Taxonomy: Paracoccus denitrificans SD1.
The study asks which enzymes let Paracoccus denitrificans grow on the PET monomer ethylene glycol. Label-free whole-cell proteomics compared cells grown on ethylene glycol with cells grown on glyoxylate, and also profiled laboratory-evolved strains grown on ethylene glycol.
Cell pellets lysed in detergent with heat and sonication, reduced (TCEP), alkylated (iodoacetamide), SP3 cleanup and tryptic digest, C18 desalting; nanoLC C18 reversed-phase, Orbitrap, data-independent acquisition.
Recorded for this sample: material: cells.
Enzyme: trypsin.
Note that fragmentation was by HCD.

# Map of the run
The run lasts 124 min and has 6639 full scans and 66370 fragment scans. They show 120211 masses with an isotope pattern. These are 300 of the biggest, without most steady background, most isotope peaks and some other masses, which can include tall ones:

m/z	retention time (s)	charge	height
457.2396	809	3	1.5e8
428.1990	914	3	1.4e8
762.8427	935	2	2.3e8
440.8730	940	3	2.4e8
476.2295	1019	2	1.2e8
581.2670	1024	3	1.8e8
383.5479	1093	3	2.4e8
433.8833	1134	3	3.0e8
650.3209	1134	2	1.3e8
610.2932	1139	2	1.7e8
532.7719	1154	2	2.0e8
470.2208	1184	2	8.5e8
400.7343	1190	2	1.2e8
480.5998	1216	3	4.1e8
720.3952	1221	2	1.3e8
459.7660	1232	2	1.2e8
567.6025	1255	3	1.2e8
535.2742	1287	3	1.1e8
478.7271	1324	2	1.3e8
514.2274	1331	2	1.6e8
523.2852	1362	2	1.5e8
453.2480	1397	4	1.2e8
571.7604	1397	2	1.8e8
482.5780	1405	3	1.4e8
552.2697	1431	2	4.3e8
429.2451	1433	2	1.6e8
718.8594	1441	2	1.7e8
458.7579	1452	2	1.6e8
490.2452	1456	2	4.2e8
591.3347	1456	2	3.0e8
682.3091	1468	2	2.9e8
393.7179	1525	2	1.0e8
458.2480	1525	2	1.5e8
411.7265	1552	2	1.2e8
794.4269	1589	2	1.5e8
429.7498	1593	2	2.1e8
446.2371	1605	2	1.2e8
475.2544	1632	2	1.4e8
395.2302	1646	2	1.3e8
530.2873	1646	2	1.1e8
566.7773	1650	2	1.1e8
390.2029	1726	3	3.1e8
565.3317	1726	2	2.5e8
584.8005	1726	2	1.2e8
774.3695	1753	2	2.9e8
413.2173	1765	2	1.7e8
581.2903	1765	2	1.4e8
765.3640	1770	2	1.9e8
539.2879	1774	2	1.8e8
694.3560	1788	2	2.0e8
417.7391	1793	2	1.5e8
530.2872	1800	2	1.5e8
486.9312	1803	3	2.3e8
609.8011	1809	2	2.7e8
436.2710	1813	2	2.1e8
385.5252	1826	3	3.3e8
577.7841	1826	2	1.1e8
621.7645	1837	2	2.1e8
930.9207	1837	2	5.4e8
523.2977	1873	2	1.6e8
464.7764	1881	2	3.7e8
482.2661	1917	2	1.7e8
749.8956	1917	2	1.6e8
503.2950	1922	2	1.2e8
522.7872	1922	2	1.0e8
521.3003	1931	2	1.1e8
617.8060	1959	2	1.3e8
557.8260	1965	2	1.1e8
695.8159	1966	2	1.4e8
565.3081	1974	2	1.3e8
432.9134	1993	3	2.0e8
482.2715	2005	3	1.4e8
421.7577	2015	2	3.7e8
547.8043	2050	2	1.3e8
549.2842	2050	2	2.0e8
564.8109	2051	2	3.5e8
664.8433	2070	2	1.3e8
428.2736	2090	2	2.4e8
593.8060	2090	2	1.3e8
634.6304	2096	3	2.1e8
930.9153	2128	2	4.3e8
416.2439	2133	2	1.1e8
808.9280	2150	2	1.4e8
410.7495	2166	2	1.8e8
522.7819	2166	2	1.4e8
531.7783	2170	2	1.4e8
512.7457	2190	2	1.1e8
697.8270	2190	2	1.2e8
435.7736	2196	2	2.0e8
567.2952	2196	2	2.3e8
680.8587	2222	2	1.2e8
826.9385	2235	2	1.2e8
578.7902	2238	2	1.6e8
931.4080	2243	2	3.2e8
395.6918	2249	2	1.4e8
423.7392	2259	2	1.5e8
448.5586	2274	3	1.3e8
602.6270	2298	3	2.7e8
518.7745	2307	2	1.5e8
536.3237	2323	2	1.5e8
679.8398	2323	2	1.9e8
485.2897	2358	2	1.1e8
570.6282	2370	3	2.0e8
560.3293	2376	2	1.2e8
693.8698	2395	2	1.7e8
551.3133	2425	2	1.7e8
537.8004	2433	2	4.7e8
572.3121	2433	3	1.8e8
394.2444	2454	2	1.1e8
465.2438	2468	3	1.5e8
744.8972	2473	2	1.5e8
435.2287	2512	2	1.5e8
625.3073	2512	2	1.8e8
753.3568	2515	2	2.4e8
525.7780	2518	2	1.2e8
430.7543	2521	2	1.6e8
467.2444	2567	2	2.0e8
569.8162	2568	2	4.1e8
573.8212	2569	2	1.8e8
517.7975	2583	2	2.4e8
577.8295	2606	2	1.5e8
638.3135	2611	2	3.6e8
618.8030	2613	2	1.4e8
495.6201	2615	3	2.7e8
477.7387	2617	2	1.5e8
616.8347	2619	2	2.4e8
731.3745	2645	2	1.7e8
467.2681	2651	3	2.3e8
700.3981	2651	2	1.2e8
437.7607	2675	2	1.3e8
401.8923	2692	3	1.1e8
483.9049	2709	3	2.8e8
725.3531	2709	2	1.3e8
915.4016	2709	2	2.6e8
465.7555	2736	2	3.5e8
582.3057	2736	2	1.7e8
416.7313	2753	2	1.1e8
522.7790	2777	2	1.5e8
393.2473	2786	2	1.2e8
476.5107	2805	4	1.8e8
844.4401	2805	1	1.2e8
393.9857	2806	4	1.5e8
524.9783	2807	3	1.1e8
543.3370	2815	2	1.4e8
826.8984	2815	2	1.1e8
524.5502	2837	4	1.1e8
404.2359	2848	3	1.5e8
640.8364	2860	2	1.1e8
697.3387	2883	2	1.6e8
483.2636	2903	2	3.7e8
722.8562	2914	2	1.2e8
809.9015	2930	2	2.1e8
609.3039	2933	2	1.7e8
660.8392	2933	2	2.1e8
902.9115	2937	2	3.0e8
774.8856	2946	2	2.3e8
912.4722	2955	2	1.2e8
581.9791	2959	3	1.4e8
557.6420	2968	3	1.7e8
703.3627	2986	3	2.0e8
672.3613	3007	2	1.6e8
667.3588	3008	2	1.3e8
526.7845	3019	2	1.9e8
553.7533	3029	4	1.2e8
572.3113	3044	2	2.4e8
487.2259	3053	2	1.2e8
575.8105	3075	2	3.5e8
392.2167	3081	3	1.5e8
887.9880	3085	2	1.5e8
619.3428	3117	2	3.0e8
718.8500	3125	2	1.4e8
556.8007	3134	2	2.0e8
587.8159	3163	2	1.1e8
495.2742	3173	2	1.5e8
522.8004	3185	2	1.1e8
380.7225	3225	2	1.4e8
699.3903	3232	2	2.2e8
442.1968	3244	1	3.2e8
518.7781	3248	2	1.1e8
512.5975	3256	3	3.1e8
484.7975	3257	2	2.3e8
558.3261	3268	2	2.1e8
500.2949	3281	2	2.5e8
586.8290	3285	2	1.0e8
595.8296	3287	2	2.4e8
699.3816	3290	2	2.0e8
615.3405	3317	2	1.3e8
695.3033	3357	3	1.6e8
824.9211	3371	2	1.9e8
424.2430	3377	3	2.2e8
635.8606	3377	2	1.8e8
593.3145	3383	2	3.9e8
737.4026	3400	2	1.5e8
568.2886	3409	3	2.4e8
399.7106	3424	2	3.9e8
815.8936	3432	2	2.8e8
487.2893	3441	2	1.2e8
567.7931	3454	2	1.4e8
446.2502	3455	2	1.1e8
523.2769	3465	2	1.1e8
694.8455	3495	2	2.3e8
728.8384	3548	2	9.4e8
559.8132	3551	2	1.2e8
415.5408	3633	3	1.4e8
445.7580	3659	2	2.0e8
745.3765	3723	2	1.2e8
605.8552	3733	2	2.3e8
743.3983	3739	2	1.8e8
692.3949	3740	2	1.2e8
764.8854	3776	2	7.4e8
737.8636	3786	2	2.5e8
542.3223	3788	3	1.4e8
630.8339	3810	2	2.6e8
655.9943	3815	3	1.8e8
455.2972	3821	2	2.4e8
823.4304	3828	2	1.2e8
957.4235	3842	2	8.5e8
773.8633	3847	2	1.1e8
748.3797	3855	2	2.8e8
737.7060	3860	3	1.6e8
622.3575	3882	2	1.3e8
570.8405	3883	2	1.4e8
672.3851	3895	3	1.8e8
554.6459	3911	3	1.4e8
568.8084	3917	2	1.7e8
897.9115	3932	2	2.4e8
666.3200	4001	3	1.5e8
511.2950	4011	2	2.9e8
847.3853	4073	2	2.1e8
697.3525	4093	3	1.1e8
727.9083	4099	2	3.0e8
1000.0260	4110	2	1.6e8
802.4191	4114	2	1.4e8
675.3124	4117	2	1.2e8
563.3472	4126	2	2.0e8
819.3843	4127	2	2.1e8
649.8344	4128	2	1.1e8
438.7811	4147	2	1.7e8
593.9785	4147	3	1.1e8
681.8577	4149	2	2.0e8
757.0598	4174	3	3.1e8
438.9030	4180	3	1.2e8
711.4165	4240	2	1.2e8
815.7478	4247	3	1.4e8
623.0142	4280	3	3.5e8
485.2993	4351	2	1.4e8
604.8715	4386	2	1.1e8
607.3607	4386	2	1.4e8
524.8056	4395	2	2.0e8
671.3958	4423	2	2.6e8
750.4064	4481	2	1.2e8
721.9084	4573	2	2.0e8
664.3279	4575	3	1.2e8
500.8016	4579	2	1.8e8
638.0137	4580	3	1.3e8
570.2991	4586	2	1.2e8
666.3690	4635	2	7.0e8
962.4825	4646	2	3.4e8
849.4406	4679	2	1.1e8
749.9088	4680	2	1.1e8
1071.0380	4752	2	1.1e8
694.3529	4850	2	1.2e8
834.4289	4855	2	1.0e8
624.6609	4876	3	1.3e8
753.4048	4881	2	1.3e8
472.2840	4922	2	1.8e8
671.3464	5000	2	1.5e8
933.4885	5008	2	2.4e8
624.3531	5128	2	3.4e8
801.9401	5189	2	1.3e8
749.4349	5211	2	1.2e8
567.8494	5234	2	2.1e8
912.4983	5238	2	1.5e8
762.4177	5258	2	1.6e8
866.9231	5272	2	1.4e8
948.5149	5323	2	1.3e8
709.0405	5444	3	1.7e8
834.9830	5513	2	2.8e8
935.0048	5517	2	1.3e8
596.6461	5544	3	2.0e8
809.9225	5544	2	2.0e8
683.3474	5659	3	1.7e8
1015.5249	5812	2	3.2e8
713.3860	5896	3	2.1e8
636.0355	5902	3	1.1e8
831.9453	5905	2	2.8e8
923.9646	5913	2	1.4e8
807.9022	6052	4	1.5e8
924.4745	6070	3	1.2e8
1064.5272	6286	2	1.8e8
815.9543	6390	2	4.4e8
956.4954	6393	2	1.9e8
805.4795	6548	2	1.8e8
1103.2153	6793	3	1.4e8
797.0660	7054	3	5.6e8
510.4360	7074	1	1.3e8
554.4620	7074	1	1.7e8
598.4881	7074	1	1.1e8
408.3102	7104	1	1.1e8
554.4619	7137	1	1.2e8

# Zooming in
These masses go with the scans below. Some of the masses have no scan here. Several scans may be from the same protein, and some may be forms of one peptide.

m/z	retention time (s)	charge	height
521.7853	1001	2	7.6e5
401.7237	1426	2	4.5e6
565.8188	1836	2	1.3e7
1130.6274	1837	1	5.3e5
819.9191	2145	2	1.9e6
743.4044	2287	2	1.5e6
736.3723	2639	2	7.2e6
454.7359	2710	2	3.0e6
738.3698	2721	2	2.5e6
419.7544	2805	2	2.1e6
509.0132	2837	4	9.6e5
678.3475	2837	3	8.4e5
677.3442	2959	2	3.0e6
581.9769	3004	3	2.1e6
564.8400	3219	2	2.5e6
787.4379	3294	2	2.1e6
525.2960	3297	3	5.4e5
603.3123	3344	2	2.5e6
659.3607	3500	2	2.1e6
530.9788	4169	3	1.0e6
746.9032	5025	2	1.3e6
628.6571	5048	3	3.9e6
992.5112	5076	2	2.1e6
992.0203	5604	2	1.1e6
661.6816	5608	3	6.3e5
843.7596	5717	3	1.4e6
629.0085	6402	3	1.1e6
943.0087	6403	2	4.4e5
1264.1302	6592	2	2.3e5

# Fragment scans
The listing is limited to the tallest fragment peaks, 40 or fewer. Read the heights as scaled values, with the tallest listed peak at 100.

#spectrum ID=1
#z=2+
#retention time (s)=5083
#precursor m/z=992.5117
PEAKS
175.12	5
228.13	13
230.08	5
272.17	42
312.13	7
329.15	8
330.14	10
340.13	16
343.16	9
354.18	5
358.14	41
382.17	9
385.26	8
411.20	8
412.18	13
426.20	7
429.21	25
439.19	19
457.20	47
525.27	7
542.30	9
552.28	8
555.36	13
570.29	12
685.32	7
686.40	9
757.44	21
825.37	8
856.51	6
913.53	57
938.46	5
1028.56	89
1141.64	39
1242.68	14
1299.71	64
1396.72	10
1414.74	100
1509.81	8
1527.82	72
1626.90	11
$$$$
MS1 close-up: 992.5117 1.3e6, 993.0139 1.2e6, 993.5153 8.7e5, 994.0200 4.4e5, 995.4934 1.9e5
Peaks accounted for: 175.12 y1 +R, 272.17 y2 +P, 385.26 y3 +I, 555.36 y5 +GL, 686.40 y6 +M, 757.44 y7 +A, 856.51 y8 +V, 913.53 y9 +G, 1028.56 y10 +N[Deamidated], 1141.64 y11 +I, 1242.68 y12 +T, 1299.71 y13 +G, 1414.74 y14 +D, 1527.82 y15 +I, 230.08 b3 +GGD, 358.14 b5 +GA, 457.20 b6 +V, 570.29 b7 +I, 685.32 b8 +D, 1396.72 y14-H2O, 1509.81 y15-H2O, 340.13 b5-H2O, 439.19 b6-H2O, 552.28 b7-H2O, 825.37 b10-H2O, 938.46 b11-H2O, 330.14 a5, 429.21 a6, 542.30 a7, 228.13 int(GAV), 343.16 int(DGAV)
Suggested sequence: GGDGAVIDGTIN[Deamidated]GVAMGLIPR, confident, 99%

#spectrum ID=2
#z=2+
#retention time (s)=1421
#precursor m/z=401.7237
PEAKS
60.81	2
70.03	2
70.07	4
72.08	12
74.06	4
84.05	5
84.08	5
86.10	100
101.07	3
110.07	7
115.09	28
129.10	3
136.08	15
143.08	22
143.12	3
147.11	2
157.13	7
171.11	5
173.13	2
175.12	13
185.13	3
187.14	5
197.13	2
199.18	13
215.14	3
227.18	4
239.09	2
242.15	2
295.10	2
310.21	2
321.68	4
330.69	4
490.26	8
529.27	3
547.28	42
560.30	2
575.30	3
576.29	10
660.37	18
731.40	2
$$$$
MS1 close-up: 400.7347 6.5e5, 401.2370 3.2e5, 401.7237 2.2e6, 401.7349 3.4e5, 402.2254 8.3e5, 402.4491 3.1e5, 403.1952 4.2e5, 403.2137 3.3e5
Peaks accounted for: 175.12 y1 +R, 490.26 y4 +SLD, 547.28 y5 +G, 660.37 y6 +L, 330.69 y6²⁺, 731.40 y7 +A, 143.08 b2 +AA, 529.27 y5-H2O, 321.68 y6-H2O²⁺, 115.09 a2, 143.12 int(LG-CO), 157.13 int(AL-CO), 171.11 int(LG), 185.13 int(AL), 242.15 int(ALG), 86.10 imm. L/I
Suggested sequence: AALGSLDR, confident, 99%

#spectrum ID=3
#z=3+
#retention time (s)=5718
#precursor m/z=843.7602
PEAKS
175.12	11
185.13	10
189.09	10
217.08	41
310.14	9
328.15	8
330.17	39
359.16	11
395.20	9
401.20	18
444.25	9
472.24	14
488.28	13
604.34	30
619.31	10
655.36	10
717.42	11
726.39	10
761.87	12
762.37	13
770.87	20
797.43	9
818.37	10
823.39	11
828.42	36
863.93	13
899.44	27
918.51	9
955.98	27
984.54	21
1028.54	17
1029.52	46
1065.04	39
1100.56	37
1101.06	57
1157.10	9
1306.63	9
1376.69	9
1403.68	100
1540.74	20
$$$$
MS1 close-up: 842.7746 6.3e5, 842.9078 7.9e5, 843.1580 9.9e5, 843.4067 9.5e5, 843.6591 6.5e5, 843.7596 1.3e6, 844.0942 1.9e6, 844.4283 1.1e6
Peaks accounted for: 175.12 y1 +R, 488.28 y4 +ELA, 828.42 y7 +PQD, 1028.54 y9 +SL, 1306.63 y11 +YD, 1403.68 y12 +P, 1540.74 y13 +H, 770.87 y13²⁺, 863.93 y15²⁺ +SV, 899.44 y16²⁺ +A, 955.98 y17²⁺ +I, 1029.52 y18²⁺ +F, 1065.04 y19²⁺ +A, 1100.56 y20²⁺ +A, 1157.10 y21²⁺ +I, 217.08 b2 +TD, 330.17 b3 +I, 401.20 b4 +A, 472.24 b5 +A, 619.31 b6 +F, 761.87 y13-H2O²⁺, 762.37 y13-NH3²⁺, 189.09 a2, 444.25 a5, 185.13 int(IA), 395.20 int(ASVH), 1101.06 y20²⁺ 13C
Suggested sequence: TDIAAFIASVHPYDSLPQDELAR, confident, 99%

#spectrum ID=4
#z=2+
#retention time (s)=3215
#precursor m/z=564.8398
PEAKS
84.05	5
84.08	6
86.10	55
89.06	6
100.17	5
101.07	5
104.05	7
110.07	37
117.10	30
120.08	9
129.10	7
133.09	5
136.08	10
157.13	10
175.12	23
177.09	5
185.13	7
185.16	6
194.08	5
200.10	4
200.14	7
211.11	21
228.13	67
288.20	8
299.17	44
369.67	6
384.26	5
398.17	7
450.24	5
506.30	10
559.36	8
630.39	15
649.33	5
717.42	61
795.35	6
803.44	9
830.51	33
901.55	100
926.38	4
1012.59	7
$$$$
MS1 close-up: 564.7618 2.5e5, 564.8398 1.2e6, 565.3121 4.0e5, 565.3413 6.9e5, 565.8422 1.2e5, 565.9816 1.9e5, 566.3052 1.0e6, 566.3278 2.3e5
Peaks accounted for: 175.12 y1 +R, 288.20 y2 +I, 559.36 y5 +SAL, 630.39 y6 +A, 717.42 y7 +S, 830.51 y8 +I, 901.55 y9 +A, 228.13 b2 +VQ, 299.17 b3 +A, 384.26 y3-NH3, 1012.59 y10-NH3, 506.30 y10-H2O²⁺, 211.11 b2-NH3, 200.14 a2, 157.13 int(AI-CO), 185.13 int(AI), 200.10 int(QA), 84.05 imm. Q-NH3, 86.10 imm. L/I, 101.07 imm. Q
Suggested sequence: VQAISASALIR, confident, 99%

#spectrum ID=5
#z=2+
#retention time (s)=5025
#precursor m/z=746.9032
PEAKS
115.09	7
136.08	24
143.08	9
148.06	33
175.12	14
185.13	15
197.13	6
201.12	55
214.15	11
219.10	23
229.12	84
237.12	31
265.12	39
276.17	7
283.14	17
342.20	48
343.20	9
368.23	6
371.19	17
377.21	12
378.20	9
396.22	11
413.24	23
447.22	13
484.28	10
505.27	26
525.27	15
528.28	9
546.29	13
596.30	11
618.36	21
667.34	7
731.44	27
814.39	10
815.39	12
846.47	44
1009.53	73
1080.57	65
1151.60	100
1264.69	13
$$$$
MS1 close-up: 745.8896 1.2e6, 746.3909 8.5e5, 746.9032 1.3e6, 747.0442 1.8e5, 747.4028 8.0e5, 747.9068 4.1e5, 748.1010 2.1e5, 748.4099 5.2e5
Peaks accounted for: 175.12 y1 +R, 276.17 y2 +T, 377.21 y3 +T, 505.27 y4 +Q, 618.36 y5 +I, 731.44 y6 +L, 846.47 y7 +D, 1009.53 y8 +Y, 1080.57 y9 +A, 1151.60 y10 +A, 1264.69 y11 +I, 229.12 b2 +DL, 342.20 b3 +I, 413.24 b4 +A, 484.28 b5 +A, 201.12 a2, 115.09 int(AA-CO), 143.08 int(AA), 185.13 int(IA), 343.20 int(IQT), 136.08 imm. Y
Suggested sequence: DLIAAYDLIQTTR, confident, 99%

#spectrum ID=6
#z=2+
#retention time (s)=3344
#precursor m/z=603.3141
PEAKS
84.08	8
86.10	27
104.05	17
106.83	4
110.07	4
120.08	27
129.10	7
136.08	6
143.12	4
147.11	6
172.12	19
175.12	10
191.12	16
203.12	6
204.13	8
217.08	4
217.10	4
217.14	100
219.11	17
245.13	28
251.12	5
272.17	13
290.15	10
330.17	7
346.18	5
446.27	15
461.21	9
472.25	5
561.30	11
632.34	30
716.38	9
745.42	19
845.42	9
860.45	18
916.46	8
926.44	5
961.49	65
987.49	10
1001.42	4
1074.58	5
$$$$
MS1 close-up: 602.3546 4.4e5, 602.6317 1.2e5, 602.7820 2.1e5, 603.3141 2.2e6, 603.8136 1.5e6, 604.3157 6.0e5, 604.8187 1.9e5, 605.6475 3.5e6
Peaks accounted for: 175.12 y1 +R, 446.27 y4 +AVT, 561.30 y5 +D, 632.34 y6 +A, 745.42 y7 +I, 860.45 y8 +D, 961.49 y9 +T, 1074.58 y10 +I, 245.13 b2 +MI, 346.18 b3 +T, 461.21 b4 +D, 217.14 a2, 217.08 int(TD), 330.17 int(ITD), 86.10 imm. L/I, 104.05 imm. M
Suggested sequence: MITDIADAVTR, confident, 99%
Likely co-fragmented peptide: AFAAELMAEPR (2+, m/z 603.30): 219.11 b2, 272.17 y2, 290.15 b3, 472.25 y4, 716.38 y6, 845.42 y7, 916.46 y8, 987.49 y9

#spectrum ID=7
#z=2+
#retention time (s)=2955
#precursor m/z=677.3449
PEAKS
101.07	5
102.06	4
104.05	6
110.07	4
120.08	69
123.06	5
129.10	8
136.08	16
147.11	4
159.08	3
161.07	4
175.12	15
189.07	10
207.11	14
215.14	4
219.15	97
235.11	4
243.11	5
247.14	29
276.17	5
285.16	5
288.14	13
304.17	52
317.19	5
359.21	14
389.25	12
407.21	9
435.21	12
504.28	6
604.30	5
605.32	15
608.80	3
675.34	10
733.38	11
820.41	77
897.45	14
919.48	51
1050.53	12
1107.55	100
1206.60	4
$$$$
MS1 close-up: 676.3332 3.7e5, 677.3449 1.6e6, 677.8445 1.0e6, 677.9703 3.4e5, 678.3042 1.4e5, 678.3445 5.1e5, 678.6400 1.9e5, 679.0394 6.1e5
Peaks accounted for: 175.12 y1 +R, 276.17 y2 +T, 389.25 y3 +L, 504.28 y4 +D, 605.32 y5 +T, 733.38 y6 +Q, 820.41 y7 +S, 919.48 y8 +V, 1050.53 y9 +M, 1107.55 y10 +G, 1206.60 y11 +V, 247.14 b2 +FV, 304.17 b3 +G, 435.21 b4 +M, 219.15 a2, 407.21 a4, 161.07 int(GM-CO), 189.07 int(GM), 215.14 int(LT), 288.14 int(VGM), 101.07 imm. Q, 104.05 imm. M, 120.08 imm. F
Suggested sequence: FVGMVSQTDLTR, confident, 99%

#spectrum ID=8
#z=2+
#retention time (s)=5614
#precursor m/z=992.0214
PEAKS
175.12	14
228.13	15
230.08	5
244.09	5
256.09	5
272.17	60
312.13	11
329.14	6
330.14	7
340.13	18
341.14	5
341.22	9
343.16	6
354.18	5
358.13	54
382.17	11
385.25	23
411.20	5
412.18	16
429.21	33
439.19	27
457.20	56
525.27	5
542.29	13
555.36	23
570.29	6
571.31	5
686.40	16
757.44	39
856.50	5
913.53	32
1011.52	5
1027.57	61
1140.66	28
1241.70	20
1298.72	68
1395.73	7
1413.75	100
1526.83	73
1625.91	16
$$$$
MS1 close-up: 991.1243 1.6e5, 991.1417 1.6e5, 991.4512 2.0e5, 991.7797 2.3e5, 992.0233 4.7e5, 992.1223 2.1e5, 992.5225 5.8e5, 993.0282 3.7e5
Relative to scan 1, the neutral mass is about 0.98 Da lighter. Recurring here: scan 1's y1, y2, y3, y5, y6, y7, y8 and y9. Moved by the same mass: that scan's y10 to 1027.57, y11 to 1140.66, y12 to 1241.70, y13 to 1298.72, y14 to 1413.75.
Peaks accounted for: 175.12 y1 +R, 272.17 y2 +P, 385.25 y3 +I, 555.36 y5 +GL, 686.40 y6 +M, 757.44 y7 +A, 856.50 y8 +V, 913.53 y9 +G, 1027.57 y10 +N, 1140.66 y11 +I, 1241.70 y12 +T, 1298.72 y13 +G, 1413.75 y14 +D, 1526.83 y15 +I, 1625.91 y16 +V, 230.08 b3 +GGD, 358.13 b5 +GA, 457.20 b6 +V, 570.29 b7 +I, 1395.73 y14-H2O, 340.13 b5-H2O, 439.19 b6-H2O, 330.14 a5, 429.21 a6, 542.29 a7, 228.13 int(IN), 244.09 int(DGA), 341.22 int(GAVI), 343.16 int(DGAV)
Suggested sequence: GGDGAVIDGTINGVAMGLIPR, confident, 99%

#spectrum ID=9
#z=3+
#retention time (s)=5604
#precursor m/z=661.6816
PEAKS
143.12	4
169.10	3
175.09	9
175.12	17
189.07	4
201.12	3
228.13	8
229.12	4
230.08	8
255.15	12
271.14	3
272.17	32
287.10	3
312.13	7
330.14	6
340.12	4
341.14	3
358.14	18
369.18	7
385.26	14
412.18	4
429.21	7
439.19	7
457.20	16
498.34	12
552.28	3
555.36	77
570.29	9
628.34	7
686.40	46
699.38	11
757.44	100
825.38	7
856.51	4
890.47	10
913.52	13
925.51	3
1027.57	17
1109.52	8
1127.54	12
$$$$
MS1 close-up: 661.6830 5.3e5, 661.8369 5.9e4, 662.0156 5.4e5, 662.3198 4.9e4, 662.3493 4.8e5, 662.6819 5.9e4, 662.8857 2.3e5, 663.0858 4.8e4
The same neutral mass as scan 8, at another charge and at about the same time. The peaks in common include that scan's y2, y3, y5, y6, y7, y8, y9 and y10.
Peaks accounted for: 175.12 y1 +R, 272.17 y2 +P, 385.26 y3 +I, 498.34 y4 +L, 555.36 y5 +G, 686.40 y6 +M, 757.44 y7 +A, 856.51 y8 +V, 913.52 y9 +G, 1027.57 y10 +N, 230.08 b3 +GGD, 287.10 b4 +G, 358.14 b5 +A, 457.20 b6 +V, 570.29 b7 +I, 1127.54 b13, 255.15 y2-NH3, 340.12 b5-H2O, 439.19 b6-H2O, 552.28 b7-H2O, 825.38 b10-H2O, 1109.52 b13-H2O, 330.14 a5, 429.21 a6, 189.07 int(MG), 201.12 int(ID-CO), 228.13 int(IN), 229.12 int(ID), 271.14 int(NGV)
Suggested sequence: GGDGAVIDGTINGVAMGLIPR, confident, 99%

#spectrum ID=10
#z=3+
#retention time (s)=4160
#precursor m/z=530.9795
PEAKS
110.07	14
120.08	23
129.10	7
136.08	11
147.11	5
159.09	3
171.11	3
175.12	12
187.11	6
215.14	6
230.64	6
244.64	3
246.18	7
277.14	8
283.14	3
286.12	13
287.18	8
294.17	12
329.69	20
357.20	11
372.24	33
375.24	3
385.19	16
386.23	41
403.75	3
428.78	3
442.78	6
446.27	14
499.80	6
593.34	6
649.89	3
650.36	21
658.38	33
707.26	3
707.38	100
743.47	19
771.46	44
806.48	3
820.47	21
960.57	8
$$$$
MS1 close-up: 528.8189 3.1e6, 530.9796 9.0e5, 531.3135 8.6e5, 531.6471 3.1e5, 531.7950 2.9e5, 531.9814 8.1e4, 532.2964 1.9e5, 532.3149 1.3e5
Peaks accounted for: 175.12 y1 +R, 375.24 y3 +TV, 446.27 y4 +A, 593.34 y5 +F, 650.36 y6 +G, 707.38 y7 +G, 820.47 y8 +I, 294.17 b2 +HR, 244.64 b4²⁺ +PP, 658.38 b6 +LG, 329.69 b6²⁺, 771.46 b7 +L, 386.23 b7²⁺, 442.78 b8²⁺ +I, 499.80 b10²⁺ +GG, 277.14 b2-NH3, 187.11 b3-H2O²⁺, 743.47 a7, 171.11 int(LG), 110.07 imm. H, 120.08 imm. F
Suggested sequence: HRPPLGLIGGFATVR, confident, 99%

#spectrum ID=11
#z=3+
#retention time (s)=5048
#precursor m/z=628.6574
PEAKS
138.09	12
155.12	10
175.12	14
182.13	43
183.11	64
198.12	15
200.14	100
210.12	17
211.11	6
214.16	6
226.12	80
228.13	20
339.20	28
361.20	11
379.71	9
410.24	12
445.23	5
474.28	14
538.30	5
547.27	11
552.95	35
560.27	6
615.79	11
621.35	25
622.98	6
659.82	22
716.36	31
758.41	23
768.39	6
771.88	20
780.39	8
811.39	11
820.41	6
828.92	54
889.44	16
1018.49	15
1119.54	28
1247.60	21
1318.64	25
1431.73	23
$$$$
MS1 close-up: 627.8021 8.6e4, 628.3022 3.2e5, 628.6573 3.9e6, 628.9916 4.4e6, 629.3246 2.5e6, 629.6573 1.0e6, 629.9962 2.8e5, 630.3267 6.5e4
Peaks accounted for: 175.12 y1 +R, 361.20 y2 +W, 474.28 y3 +L, 621.35 y4 +F, 758.41 y5 +H, 379.71 y5²⁺, 889.44 y6 +M, 445.23 y6²⁺, 1018.49 y7 +E, 1119.54 y8 +T, 560.27 y8²⁺, 1247.60 y9 +Q, 1318.64 y10 +A, 659.82 y10²⁺, 1431.73 y11 +L, 716.36 y11²⁺, 780.39 y12²⁺ +Q, 828.92 y13²⁺ +P, 552.95 y13³⁺, 228.13 b2 +QV, 615.79 y9-NH3²⁺, 771.88 y12-NH3²⁺, 820.41 y13-NH3²⁺, 210.12 b2-H2O, 211.11 b2-NH3, 200.14 a2, 622.98 precursor-NH3³⁺, 198.12 int(PQ-CO), 226.12 int(PQ), 339.20 int(PQL), 410.24 int(PQLA), 538.30 int(PQLAQ)
Suggested sequence: QVPQLAQTEMHFLWR, confident, 99%

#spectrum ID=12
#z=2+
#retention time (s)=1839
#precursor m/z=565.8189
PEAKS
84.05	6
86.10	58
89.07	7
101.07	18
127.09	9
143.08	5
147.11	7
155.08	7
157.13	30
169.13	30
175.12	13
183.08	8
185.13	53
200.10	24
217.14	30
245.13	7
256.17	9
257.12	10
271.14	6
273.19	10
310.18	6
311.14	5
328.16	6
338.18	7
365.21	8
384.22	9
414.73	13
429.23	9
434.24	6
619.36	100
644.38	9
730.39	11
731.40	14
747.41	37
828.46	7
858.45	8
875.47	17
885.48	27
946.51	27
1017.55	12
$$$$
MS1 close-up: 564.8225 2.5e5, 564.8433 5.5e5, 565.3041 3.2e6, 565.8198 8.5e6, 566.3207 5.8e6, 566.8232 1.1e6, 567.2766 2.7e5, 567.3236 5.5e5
Peaks accounted for: 175.12 y1 +R, 338.18 y2 +Y, 619.36 y5 +PAL, 310.18 y5²⁺, 747.41 y6 +Q, 875.47 y7 +Q, 946.51 y8 +A, 1017.55 y9 +A, 185.13 b2 +LA, 256.17 b3 +A, 384.22 b4 +Q, 434.24 y3-NH3, 730.39 y6-NH3, 858.45 y7-NH3, 157.13 a2, 143.08 int(AA), 200.10 int(AQ), 257.12 int(QQ), 271.14 int(AAQ), 328.16 int(AQQ), 84.05 imm. Q-NH3, 86.10 imm. L/I, 101.07 imm. Q
Suggested sequence: LAAQQPALYR, confident, 99%

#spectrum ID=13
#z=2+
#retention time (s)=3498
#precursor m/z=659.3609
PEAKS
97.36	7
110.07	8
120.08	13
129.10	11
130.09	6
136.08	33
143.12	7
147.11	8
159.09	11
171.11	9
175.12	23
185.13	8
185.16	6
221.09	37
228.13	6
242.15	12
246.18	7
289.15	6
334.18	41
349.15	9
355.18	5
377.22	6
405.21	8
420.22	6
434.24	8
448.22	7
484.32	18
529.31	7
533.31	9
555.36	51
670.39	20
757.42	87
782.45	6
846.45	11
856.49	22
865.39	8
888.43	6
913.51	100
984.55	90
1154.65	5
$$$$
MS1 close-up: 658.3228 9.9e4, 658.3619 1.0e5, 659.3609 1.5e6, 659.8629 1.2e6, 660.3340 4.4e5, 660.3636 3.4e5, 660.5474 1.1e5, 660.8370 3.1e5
Peaks accounted for: 175.12 y1 +R, 484.32 y4 +PVL, 555.36 y5 +A, 670.39 y6 +D, 757.42 y7 +S, 856.49 y8 +V, 913.51 y9 +G, 984.55 y10 +A, 1154.65 y12 +GI, 221.09 b2 +YG, 334.18 b3 +I, 405.21 b4 +A, 377.22 a4, 143.12 int(GI-CO), 171.11 int(GI), 185.13 int(IA), 228.13 int(AGV), 242.15 int(GIA), 136.08 imm. Y
Suggested sequence: YGIAGVSDAPVLR, confident, 99%

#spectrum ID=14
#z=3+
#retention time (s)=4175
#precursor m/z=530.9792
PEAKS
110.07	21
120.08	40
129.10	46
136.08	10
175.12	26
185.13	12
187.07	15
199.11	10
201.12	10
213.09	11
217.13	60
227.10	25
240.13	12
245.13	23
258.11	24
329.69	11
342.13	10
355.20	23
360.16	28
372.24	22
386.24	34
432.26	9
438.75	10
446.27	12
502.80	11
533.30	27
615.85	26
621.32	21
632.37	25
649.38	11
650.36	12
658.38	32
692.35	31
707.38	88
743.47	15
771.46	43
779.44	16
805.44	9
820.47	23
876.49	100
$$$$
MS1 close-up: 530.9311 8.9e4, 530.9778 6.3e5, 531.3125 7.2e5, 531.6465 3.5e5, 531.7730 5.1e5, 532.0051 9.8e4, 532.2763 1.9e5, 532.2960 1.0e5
Same precursor as scan 10 and at about the same time. The peaks in common include that scan's b6²⁺, b7, b7²⁺, y1, y4, y6, y7 and y8.
Peaks accounted for: 175.12 y1 +R, 446.27 y4 +ATV, 650.36 y6 +GF, 707.38 y7 +G, 820.47 y8 +I, 649.38 y13²⁺, 658.38 b6, 329.69 b6²⁺, 771.46 b7 +L, 386.24 b7²⁺, 743.47 a7, 110.07 imm. H, 120.08 imm. F
Suggested sequence: HRPPLGLIGGFATVR, confident, 99%
Likely co-fragmented peptide: DAALAAFMPR (2+, m/z 531.77): 187.07 b2, 258.11 b3, 621.32 y5, 692.35 y6, 805.44 y7

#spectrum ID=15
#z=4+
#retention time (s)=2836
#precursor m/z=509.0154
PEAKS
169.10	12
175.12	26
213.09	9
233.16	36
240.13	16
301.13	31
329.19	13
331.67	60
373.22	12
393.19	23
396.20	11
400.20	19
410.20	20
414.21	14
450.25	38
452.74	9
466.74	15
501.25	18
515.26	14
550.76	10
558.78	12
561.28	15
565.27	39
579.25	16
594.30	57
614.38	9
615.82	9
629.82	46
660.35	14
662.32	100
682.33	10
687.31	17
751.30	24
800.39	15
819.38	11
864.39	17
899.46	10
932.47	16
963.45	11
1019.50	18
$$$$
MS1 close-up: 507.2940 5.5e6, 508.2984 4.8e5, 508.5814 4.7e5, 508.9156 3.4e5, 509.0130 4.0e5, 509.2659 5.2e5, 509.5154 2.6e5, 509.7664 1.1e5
Peaks accounted for: 175.12 y1 +R, 450.25 y3 +FQ, 565.27 y4 +D, 662.32 y5 +P, 331.67 y5²⁺, 414.21 b4, 682.33 b7 +PGN, 819.38 b8 +H, 410.20 b8²⁺, 932.47 b9 +L, 466.74 b9²⁺, 1019.50 b10 +S, 558.78 b11²⁺ +P, 594.30 b12²⁺ +A, 629.82 b13²⁺ +A, 396.20 b4-H2O, 501.25 b10-H2O²⁺, 169.10 int(PA), 213.09 int(PD), 240.13 int(PAA)
Suggested sequence: AGERPGNHLSPAALPDFQR, confident, 99%

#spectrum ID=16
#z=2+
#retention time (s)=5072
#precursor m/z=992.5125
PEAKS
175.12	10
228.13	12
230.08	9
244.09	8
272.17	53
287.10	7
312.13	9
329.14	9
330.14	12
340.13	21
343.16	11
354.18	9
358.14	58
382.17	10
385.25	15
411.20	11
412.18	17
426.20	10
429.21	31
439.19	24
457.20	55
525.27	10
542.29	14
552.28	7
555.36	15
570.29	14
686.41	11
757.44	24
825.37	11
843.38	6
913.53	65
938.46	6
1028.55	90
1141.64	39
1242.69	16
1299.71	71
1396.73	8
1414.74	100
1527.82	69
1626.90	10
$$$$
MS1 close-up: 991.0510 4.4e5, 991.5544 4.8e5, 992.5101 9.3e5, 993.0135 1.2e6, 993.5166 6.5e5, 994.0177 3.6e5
Same precursor as scan 1 and at about the same time. Recurring here: that scan's y7, y9, y10, y11, y12, y13, y14 and y15.
Peaks accounted for: 175.12 y1 +R, 272.17 y2 +P, 385.25 y3 +I, 555.36 y5 +GL, 686.41 y6 +M, 757.44 y7 +A, 913.53 y9 +GV, 1028.55 y10 +N[Deamidated], 1141.64 y11 +I, 1242.69 y12 +T, 1299.71 y13 +G, 1414.74 y14 +D, 1527.82 y15 +I, 1626.90 y16 +V, 230.08 b3 +GGD, 287.10 b4 +G, 358.14 b5 +A, 457.20 b6 +V, 570.29 b7 +I, 843.38 b10 +DGT, 1396.73 y14-H2O, 340.13 b5-H2O, 439.19 b6-H2O, 552.28 b7-H2O, 825.37 b10-H2O, 938.46 b11-H2O, 330.14 a5, 429.21 a6, 542.29 a7, 228.13 int(GAV), 244.09 int(DGA), 343.16 int(DGAV)
Suggested sequence: GGDGAVIDGTIN[Deamidated]GVAMGLIPR, confident, 99%

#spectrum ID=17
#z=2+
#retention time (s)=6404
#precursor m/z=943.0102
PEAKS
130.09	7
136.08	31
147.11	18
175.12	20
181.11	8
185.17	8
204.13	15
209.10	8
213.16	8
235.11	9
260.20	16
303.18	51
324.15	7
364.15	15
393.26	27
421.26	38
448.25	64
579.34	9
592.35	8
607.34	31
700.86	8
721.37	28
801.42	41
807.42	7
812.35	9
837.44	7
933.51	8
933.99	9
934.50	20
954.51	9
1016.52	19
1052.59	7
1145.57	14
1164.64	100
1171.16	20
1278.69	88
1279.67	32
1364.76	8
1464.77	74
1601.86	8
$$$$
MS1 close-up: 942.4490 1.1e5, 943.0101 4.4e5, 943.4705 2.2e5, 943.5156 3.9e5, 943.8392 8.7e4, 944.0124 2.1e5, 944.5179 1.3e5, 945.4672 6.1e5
Peaks accounted for: 175.12 y1 +R, 303.18 y3 +GA, 954.51 y8, 1164.64 y10 +PI, 1278.69 y11 +N, 1464.77 y12 +W, 801.42 y13²⁺ +H, 213.16 b2 +VL, 421.26 b4 +AH, 607.34 b5 +W, 721.37 b6 +N, 185.17 a2, 393.26 a4, 579.34 a5, 934.50 precursor-NH3²⁺, 181.11 int(AH-CO), 209.10 int(AH), 324.15 int(HW), 136.08 imm. Y
Suggested sequence: VLAHWNPIFYLIDGAR, confident, 99%

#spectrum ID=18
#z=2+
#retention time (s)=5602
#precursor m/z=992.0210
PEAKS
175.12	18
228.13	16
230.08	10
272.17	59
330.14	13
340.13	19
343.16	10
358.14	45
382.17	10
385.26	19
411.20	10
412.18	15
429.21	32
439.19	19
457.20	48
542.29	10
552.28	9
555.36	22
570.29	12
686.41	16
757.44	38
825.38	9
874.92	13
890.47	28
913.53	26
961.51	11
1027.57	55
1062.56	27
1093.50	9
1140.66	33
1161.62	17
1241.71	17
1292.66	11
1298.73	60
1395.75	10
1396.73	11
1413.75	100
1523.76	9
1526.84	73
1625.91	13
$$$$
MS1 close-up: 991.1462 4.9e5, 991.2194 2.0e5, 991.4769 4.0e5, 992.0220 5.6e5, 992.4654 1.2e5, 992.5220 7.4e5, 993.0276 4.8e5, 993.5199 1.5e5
Same precursor as scan 8 and at about the same time. The peaks in common include scan 8's y9, y10, y11, y12, y13, y14, y15 and y16.
Peaks accounted for: 175.12 y1 +R, 272.17 y2 +P, 385.26 y3 +I, 555.36 y5 +GL, 686.41 y6 +M, 757.44 y7 +A, 913.53 y9 +GV, 1027.57 y10 +N, 1140.66 y11 +I, 1241.71 y12 +T, 1298.73 y13 +G, 1413.75 y14 +D, 1526.84 y15 +I, 1625.91 y16 +V, 230.08 b3 +GGD, 358.14 b5 +GA, 457.20 b6 +V, 570.29 b7 +I, 1395.75 y14-H2O, 1396.73 y14-NH3, 340.13 b5-H2O, 439.19 b6-H2O, 552.28 b7-H2O, 825.38 b10-H2O, 330.14 a5, 429.21 a6, 542.29 a7, 228.13 int(IN), 343.16 int(DGAV)
Suggested sequence: GGDGAVIDGTINGVAMGLIPR, confident, 99%
Likely co-fragmented peptide: ALLYTEMVTAPALVYGDR (2+, m/z 992.02): 890.47 y8, 961.51 y9, 1062.56 y10, 1161.62 y11, 1292.66 y12

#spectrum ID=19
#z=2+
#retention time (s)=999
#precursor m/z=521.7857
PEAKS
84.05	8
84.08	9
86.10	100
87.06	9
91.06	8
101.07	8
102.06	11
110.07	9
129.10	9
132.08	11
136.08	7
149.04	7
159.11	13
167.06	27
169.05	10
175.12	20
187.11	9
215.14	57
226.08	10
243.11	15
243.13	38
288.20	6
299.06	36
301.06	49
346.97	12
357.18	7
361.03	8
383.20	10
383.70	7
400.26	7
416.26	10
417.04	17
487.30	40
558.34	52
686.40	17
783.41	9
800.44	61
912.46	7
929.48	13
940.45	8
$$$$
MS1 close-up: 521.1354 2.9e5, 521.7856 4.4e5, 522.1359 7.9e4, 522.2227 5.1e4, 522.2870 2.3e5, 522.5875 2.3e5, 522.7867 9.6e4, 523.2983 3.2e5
Peaks accounted for: 175.12 y1 +R, 288.20 y2 +I, 416.26 y3 +Q, 487.30 y4 +A, 558.34 y5 +A, 686.40 y6 +Q, 800.44 y7 +N, 929.48 y8 +E, 243.13 b2 +LE, 357.18 b3 +N, 783.41 y7-NH3, 912.46 y8-NH3, 215.14 a2, 243.11 int(NQ), 84.05 imm. E-H2O, 86.10 imm. L/I, 87.06 imm. N, 101.07 imm. Q, 102.06 imm. E
Suggested sequence: LENQAAQIR, confident, 99%

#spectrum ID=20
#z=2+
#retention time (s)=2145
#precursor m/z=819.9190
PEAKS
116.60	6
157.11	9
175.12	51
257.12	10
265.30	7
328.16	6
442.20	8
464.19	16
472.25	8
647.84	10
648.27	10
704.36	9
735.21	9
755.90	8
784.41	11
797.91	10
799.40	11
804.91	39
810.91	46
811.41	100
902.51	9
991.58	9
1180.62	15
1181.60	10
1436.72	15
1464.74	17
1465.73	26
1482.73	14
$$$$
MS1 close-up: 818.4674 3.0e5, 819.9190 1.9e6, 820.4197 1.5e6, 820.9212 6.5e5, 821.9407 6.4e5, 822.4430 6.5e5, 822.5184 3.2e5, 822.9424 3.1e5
Peaks accounted for: none
Suggested sequence: no peptide assigned

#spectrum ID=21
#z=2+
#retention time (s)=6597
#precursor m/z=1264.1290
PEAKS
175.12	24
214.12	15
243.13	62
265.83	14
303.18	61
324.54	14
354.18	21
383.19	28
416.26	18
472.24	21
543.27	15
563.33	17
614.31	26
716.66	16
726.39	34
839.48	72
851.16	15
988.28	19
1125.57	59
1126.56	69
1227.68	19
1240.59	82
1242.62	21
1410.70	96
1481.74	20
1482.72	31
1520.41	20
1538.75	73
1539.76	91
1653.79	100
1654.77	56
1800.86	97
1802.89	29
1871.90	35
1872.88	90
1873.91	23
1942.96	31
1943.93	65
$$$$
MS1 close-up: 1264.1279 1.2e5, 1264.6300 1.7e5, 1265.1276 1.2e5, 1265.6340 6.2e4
Peaks accounted for: none
Suggested sequence: none found

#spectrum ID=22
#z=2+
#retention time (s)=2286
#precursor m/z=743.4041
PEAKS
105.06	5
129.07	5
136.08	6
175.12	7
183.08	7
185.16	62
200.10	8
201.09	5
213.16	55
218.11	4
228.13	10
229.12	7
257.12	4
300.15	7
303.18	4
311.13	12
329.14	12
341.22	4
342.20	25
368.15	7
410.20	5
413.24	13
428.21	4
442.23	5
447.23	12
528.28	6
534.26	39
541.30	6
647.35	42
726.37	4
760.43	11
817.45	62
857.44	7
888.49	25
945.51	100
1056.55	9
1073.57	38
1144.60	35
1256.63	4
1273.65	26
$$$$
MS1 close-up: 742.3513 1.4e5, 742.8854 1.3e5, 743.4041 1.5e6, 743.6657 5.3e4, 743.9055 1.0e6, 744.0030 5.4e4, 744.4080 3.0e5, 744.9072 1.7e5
Peaks accounted for: 175.12 y1 +R, 303.18 y3 +GA, 447.23 y5 +GS, 534.26 y6 +S, 647.35 y7 +I, 760.43 y8 +I, 817.45 y9 +G, 888.49 y10 +A, 945.51 y11 +G, 1073.57 y12 +Q, 1144.60 y13 +A, 1273.65 y14 +E, 213.16 b2 +LV, 342.20 b3 +E, 413.24 b4 +A, 541.30 b5 +Q, 726.37 b8 +GAG, 1056.55 y12-NH3, 528.28 y12-H2O²⁺, 1256.63 y14-NH3, 185.16 a2, 129.07 int(GA), 183.08 int(EA-H2O), 200.10 int(AQ), 201.09 int(EA), 229.12 int(VE), 257.12 int(AQG), 300.15 int(VEA), 311.13 int(EAQ-H2O), 329.14 int(EAQ), 428.21 int(VEAQ)
Suggested sequence: LVEAQGAGIISGSGAR, confident, 99%

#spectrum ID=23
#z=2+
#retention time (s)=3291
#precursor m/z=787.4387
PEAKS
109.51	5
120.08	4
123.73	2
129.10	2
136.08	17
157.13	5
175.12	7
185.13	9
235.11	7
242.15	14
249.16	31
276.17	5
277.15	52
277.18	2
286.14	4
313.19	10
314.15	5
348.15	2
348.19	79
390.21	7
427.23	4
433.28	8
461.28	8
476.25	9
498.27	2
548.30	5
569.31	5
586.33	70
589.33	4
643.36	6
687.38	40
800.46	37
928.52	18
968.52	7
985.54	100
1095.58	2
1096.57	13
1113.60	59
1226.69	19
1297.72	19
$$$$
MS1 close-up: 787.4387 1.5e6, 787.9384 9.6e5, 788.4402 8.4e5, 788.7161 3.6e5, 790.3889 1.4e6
Peaks accounted for: 175.12 y1 +R, 276.17 y2 +T, 390.21 y3 +N, 586.33 y5 +PV, 687.38 y6 +T, 800.46 y7 +L, 928.52 y8 +Q, 985.54 y9 +G, 1113.60 y10 +Q, 1226.69 y11 +L, 1297.72 y12 +A, 277.15 b2 +IY, 348.19 b3 +A, 461.28 b4 +L, 589.33 b5 +Q, 569.31 y5-NH3, 968.52 y9-NH3, 1095.58 y10-H2O, 1096.57 y10-NH3, 548.30 y10-H2O²⁺, 249.16 a2, 433.28 a4, 157.13 int(AL-CO), 185.13 int(AL), 235.11 int(YA), 242.15 int(LQ), 313.19 int(ALQ), 314.15 int(QGQ), 427.23 int(LQGQ), 476.25 int(YALQ), 136.08 imm. Y
Suggested sequence: IYALQGQLTPVNTR, confident, 99%

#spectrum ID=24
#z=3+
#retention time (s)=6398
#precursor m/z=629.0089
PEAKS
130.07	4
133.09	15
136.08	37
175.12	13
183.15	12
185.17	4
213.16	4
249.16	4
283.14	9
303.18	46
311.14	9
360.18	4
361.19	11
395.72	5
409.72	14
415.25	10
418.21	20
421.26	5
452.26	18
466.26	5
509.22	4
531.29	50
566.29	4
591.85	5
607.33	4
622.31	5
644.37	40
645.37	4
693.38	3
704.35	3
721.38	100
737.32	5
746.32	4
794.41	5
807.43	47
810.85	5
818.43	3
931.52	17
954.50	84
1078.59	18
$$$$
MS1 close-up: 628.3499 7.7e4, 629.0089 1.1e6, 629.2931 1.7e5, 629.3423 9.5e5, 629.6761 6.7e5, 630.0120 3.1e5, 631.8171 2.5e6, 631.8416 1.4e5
The same neutral mass as scan 17, in a different charge state and at about the same time. Shared peaks include scan 17's b2, b4, b5, b6, y1, y3 and y8.
Peaks accounted for: 175.12 y1 +R, 303.18 y3 +GA, 418.21 y4 +D, 531.29 y5 +I, 644.37 y6 +L, 807.43 y7 +Y, 954.50 y8 +F, 213.16 b2 +VL, 421.26 b4 +AH, 607.33 b5 +W, 721.38 b6 +N, 361.19 b6²⁺, 818.43 b7 +P, 409.72 b7²⁺, 931.52 b8 +I, 466.26 b8²⁺, 1078.59 b9 +F, 704.35 b6-NH3, 185.17 a2, 283.14 int(FY-CO), 311.14 int(FY), 136.08 imm. Y
Suggested sequence: VLAHWNPIFYLIDGAR, confident, 99%

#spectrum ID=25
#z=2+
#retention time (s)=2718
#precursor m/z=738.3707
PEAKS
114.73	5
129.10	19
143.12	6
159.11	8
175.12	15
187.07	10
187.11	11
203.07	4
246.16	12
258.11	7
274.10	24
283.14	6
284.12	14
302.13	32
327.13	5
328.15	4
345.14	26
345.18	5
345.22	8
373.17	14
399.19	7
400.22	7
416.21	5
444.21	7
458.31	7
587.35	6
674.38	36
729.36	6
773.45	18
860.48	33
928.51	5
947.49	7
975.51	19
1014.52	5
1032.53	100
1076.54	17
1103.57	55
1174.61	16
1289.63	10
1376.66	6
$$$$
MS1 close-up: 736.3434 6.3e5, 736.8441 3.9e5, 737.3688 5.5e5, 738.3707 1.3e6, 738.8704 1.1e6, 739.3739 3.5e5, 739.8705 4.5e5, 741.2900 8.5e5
Peaks accounted for: 175.12 y1 +R, 246.16 y2 +A, 458.31 y4 +LV, 587.35 y5 +E, 674.38 y6 +S, 773.45 y7 +V, 860.48 y8 +S, 975.51 y9 +D, 1032.53 y10 +G, 1103.57 y11 +A, 1174.61 y12 +A, 1289.63 y13 +D, 1376.66 y14 +S, 187.11 b2 +VS, 302.13 b3 +D, 373.17 b4 +A, 444.21 b5 +A, 1014.52 y10-H2O, 284.12 b3-H2O, 159.11 a2, 345.18 a4, 416.21 a5, 729.36 precursor-H2O²⁺, 187.07 int(DA), 203.07 int(SD), 258.11 int(DAA), 274.10 int(SDA), 345.14 int(SDAA)
Suggested sequence: VSDAAGDSVSELVAR, confident, 99%

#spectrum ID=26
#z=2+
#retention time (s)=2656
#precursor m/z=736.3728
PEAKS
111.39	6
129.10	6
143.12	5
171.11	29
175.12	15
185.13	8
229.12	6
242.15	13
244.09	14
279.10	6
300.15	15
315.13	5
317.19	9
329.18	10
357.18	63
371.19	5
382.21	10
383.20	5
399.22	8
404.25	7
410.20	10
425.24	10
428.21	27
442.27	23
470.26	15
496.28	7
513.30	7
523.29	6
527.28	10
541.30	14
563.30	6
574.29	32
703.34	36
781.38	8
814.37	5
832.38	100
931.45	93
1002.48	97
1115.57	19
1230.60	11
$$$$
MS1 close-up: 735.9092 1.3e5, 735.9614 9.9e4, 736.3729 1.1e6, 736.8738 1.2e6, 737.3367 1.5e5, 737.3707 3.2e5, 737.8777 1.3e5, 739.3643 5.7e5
Peaks accounted for: 175.12 y1 +R, 317.19 y3 +AA, 574.29 y6 +GAE, 703.34 y7 +E, 832.38 y8 +E, 931.45 y9 +V, 1002.48 y10 +A, 1115.57 y11 +L, 1230.60 y12 +D, 171.11 b2 +LG, 242.15 b3 +A, 357.18 b4 +D, 470.26 b5 +L, 541.30 b6 +A, 814.37 y8-H2O, 143.12 a2, 329.18 a4, 442.27 a5, 513.30 a6, 185.13 int(LA), 229.12 int(DL), 244.09 int(GAD), 300.15 int(ADL), 371.19 int(ADLA), 399.22 int(DLAV)
Suggested sequence: LGADLAVEEGAEAAR, confident, 99%

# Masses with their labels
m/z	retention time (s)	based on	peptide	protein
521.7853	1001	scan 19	LENQAAQIR	Cyclic nucleotide-binding protein (A1BAS2)
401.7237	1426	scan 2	AALGSLDR	Endoribonuclease L-PSP (A1B5M6)
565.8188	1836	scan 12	LAAQQPALYR	NADH dehydrogenase subunit L (A1B481)
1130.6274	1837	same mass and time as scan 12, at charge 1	LAAQQPALYR	NADH dehydrogenase subunit L (A1B481)
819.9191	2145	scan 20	no label	-
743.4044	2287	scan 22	LVEAQGAGIISGSGAR	Cyclic nucleotide-binding protein (A1BAS2)
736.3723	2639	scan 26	LGADLAVEEGAEAAR	Endoribonuclease L-PSP (A1B5M6)
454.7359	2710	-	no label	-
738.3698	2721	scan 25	VSDAAGDSVSELVAR	Cyclic nucleotide-binding protein (A1BAS2)
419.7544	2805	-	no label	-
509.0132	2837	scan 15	AGERPGNHLSPAALPDFQR	Cyclic nucleotide-binding protein (A1BAS2)
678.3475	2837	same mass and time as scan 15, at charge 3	AGERPGNHLSPAALPDFQR	Cyclic nucleotide-binding protein (A1BAS2)
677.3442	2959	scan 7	FVGMVSQTDLTR	Cyclic nucleotide-binding protein (A1BAS2)
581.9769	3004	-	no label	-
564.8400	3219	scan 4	VQAISASALIR	Cyclic nucleotide-binding protein (A1BAS2)
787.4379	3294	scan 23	IYALQGQLTPVNTR	Cyclic nucleotide-binding protein (A1BAS2)
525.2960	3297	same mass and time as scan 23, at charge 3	IYALQGQLTPVNTR	Cyclic nucleotide-binding protein (A1BAS2)
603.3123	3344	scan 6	MITDIADAVTR	Cyclic nucleotide-binding protein (A1BAS2)
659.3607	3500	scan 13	YGIAGVSDAPVLR	Transport permease protein (A1B3P0)
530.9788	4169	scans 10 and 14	HRPPLGLIGGFATVR	Cyclic nucleotide-binding protein (A1BAS2)
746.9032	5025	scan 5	DLIAAYDLIQTTR	Cyclic nucleotide-binding protein (A1BAS2)
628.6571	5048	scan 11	QVPQLAQTEMHFLWR	NADH dehydrogenase subunit L (A1B481)
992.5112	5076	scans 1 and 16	GGDGAVIDGTIN[Deamidated]GVAMGLIPR	NADH dehydrogenase subunit L (A1B481)
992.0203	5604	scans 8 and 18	GGDGAVIDGTINGVAMGLIPR	NADH dehydrogenase subunit L (A1B481)
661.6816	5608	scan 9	GGDGAVIDGTINGVAMGLIPR	NADH dehydrogenase subunit L (A1B481)
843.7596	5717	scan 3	TDIAAFIASVHPYDSLPQDELAR	Cyclic nucleotide-binding protein (A1BAS2)
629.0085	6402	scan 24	VLAHWNPIFYLIDGAR	Transport permease protein (A1B3P0)
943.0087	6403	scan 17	VLAHWNPIFYLIDGAR	Transport permease protein (A1B3P0)
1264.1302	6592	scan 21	no label	-

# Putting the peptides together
- Scans 1, 8, 9, 11, 12, 16 and 18: 3 peptides of NADH dehydrogenase subunit L (Pden_2233, A1B481). These scans cover residues 205-219, 607-616 and 646-666 of its 703 residues.
- Scans 2 and 26: 2 peptides of Endoribonuclease L-PSP (Pden_2736, A1B5M6). These scans cover residues 47-61 and 73-80 of its 146 residues.
- Scans 3, 4, 5, 6, 7, 10, 14, 15, 19, 22, 23 and 25: 11 peptides of Cyclic nucleotide-binding protein (Pden_4553, A1BAS2). These scans cover residues 2-24, 60-74, 245-267, 305-315, 468-482, 506-519 and 522-578 of its 603 residues.
- Scans 13, 17 and 24: 2 peptides of Transport permease protein (Pden_2042, A1B3P0). These scans cover residues 217-245 of its 273 residues.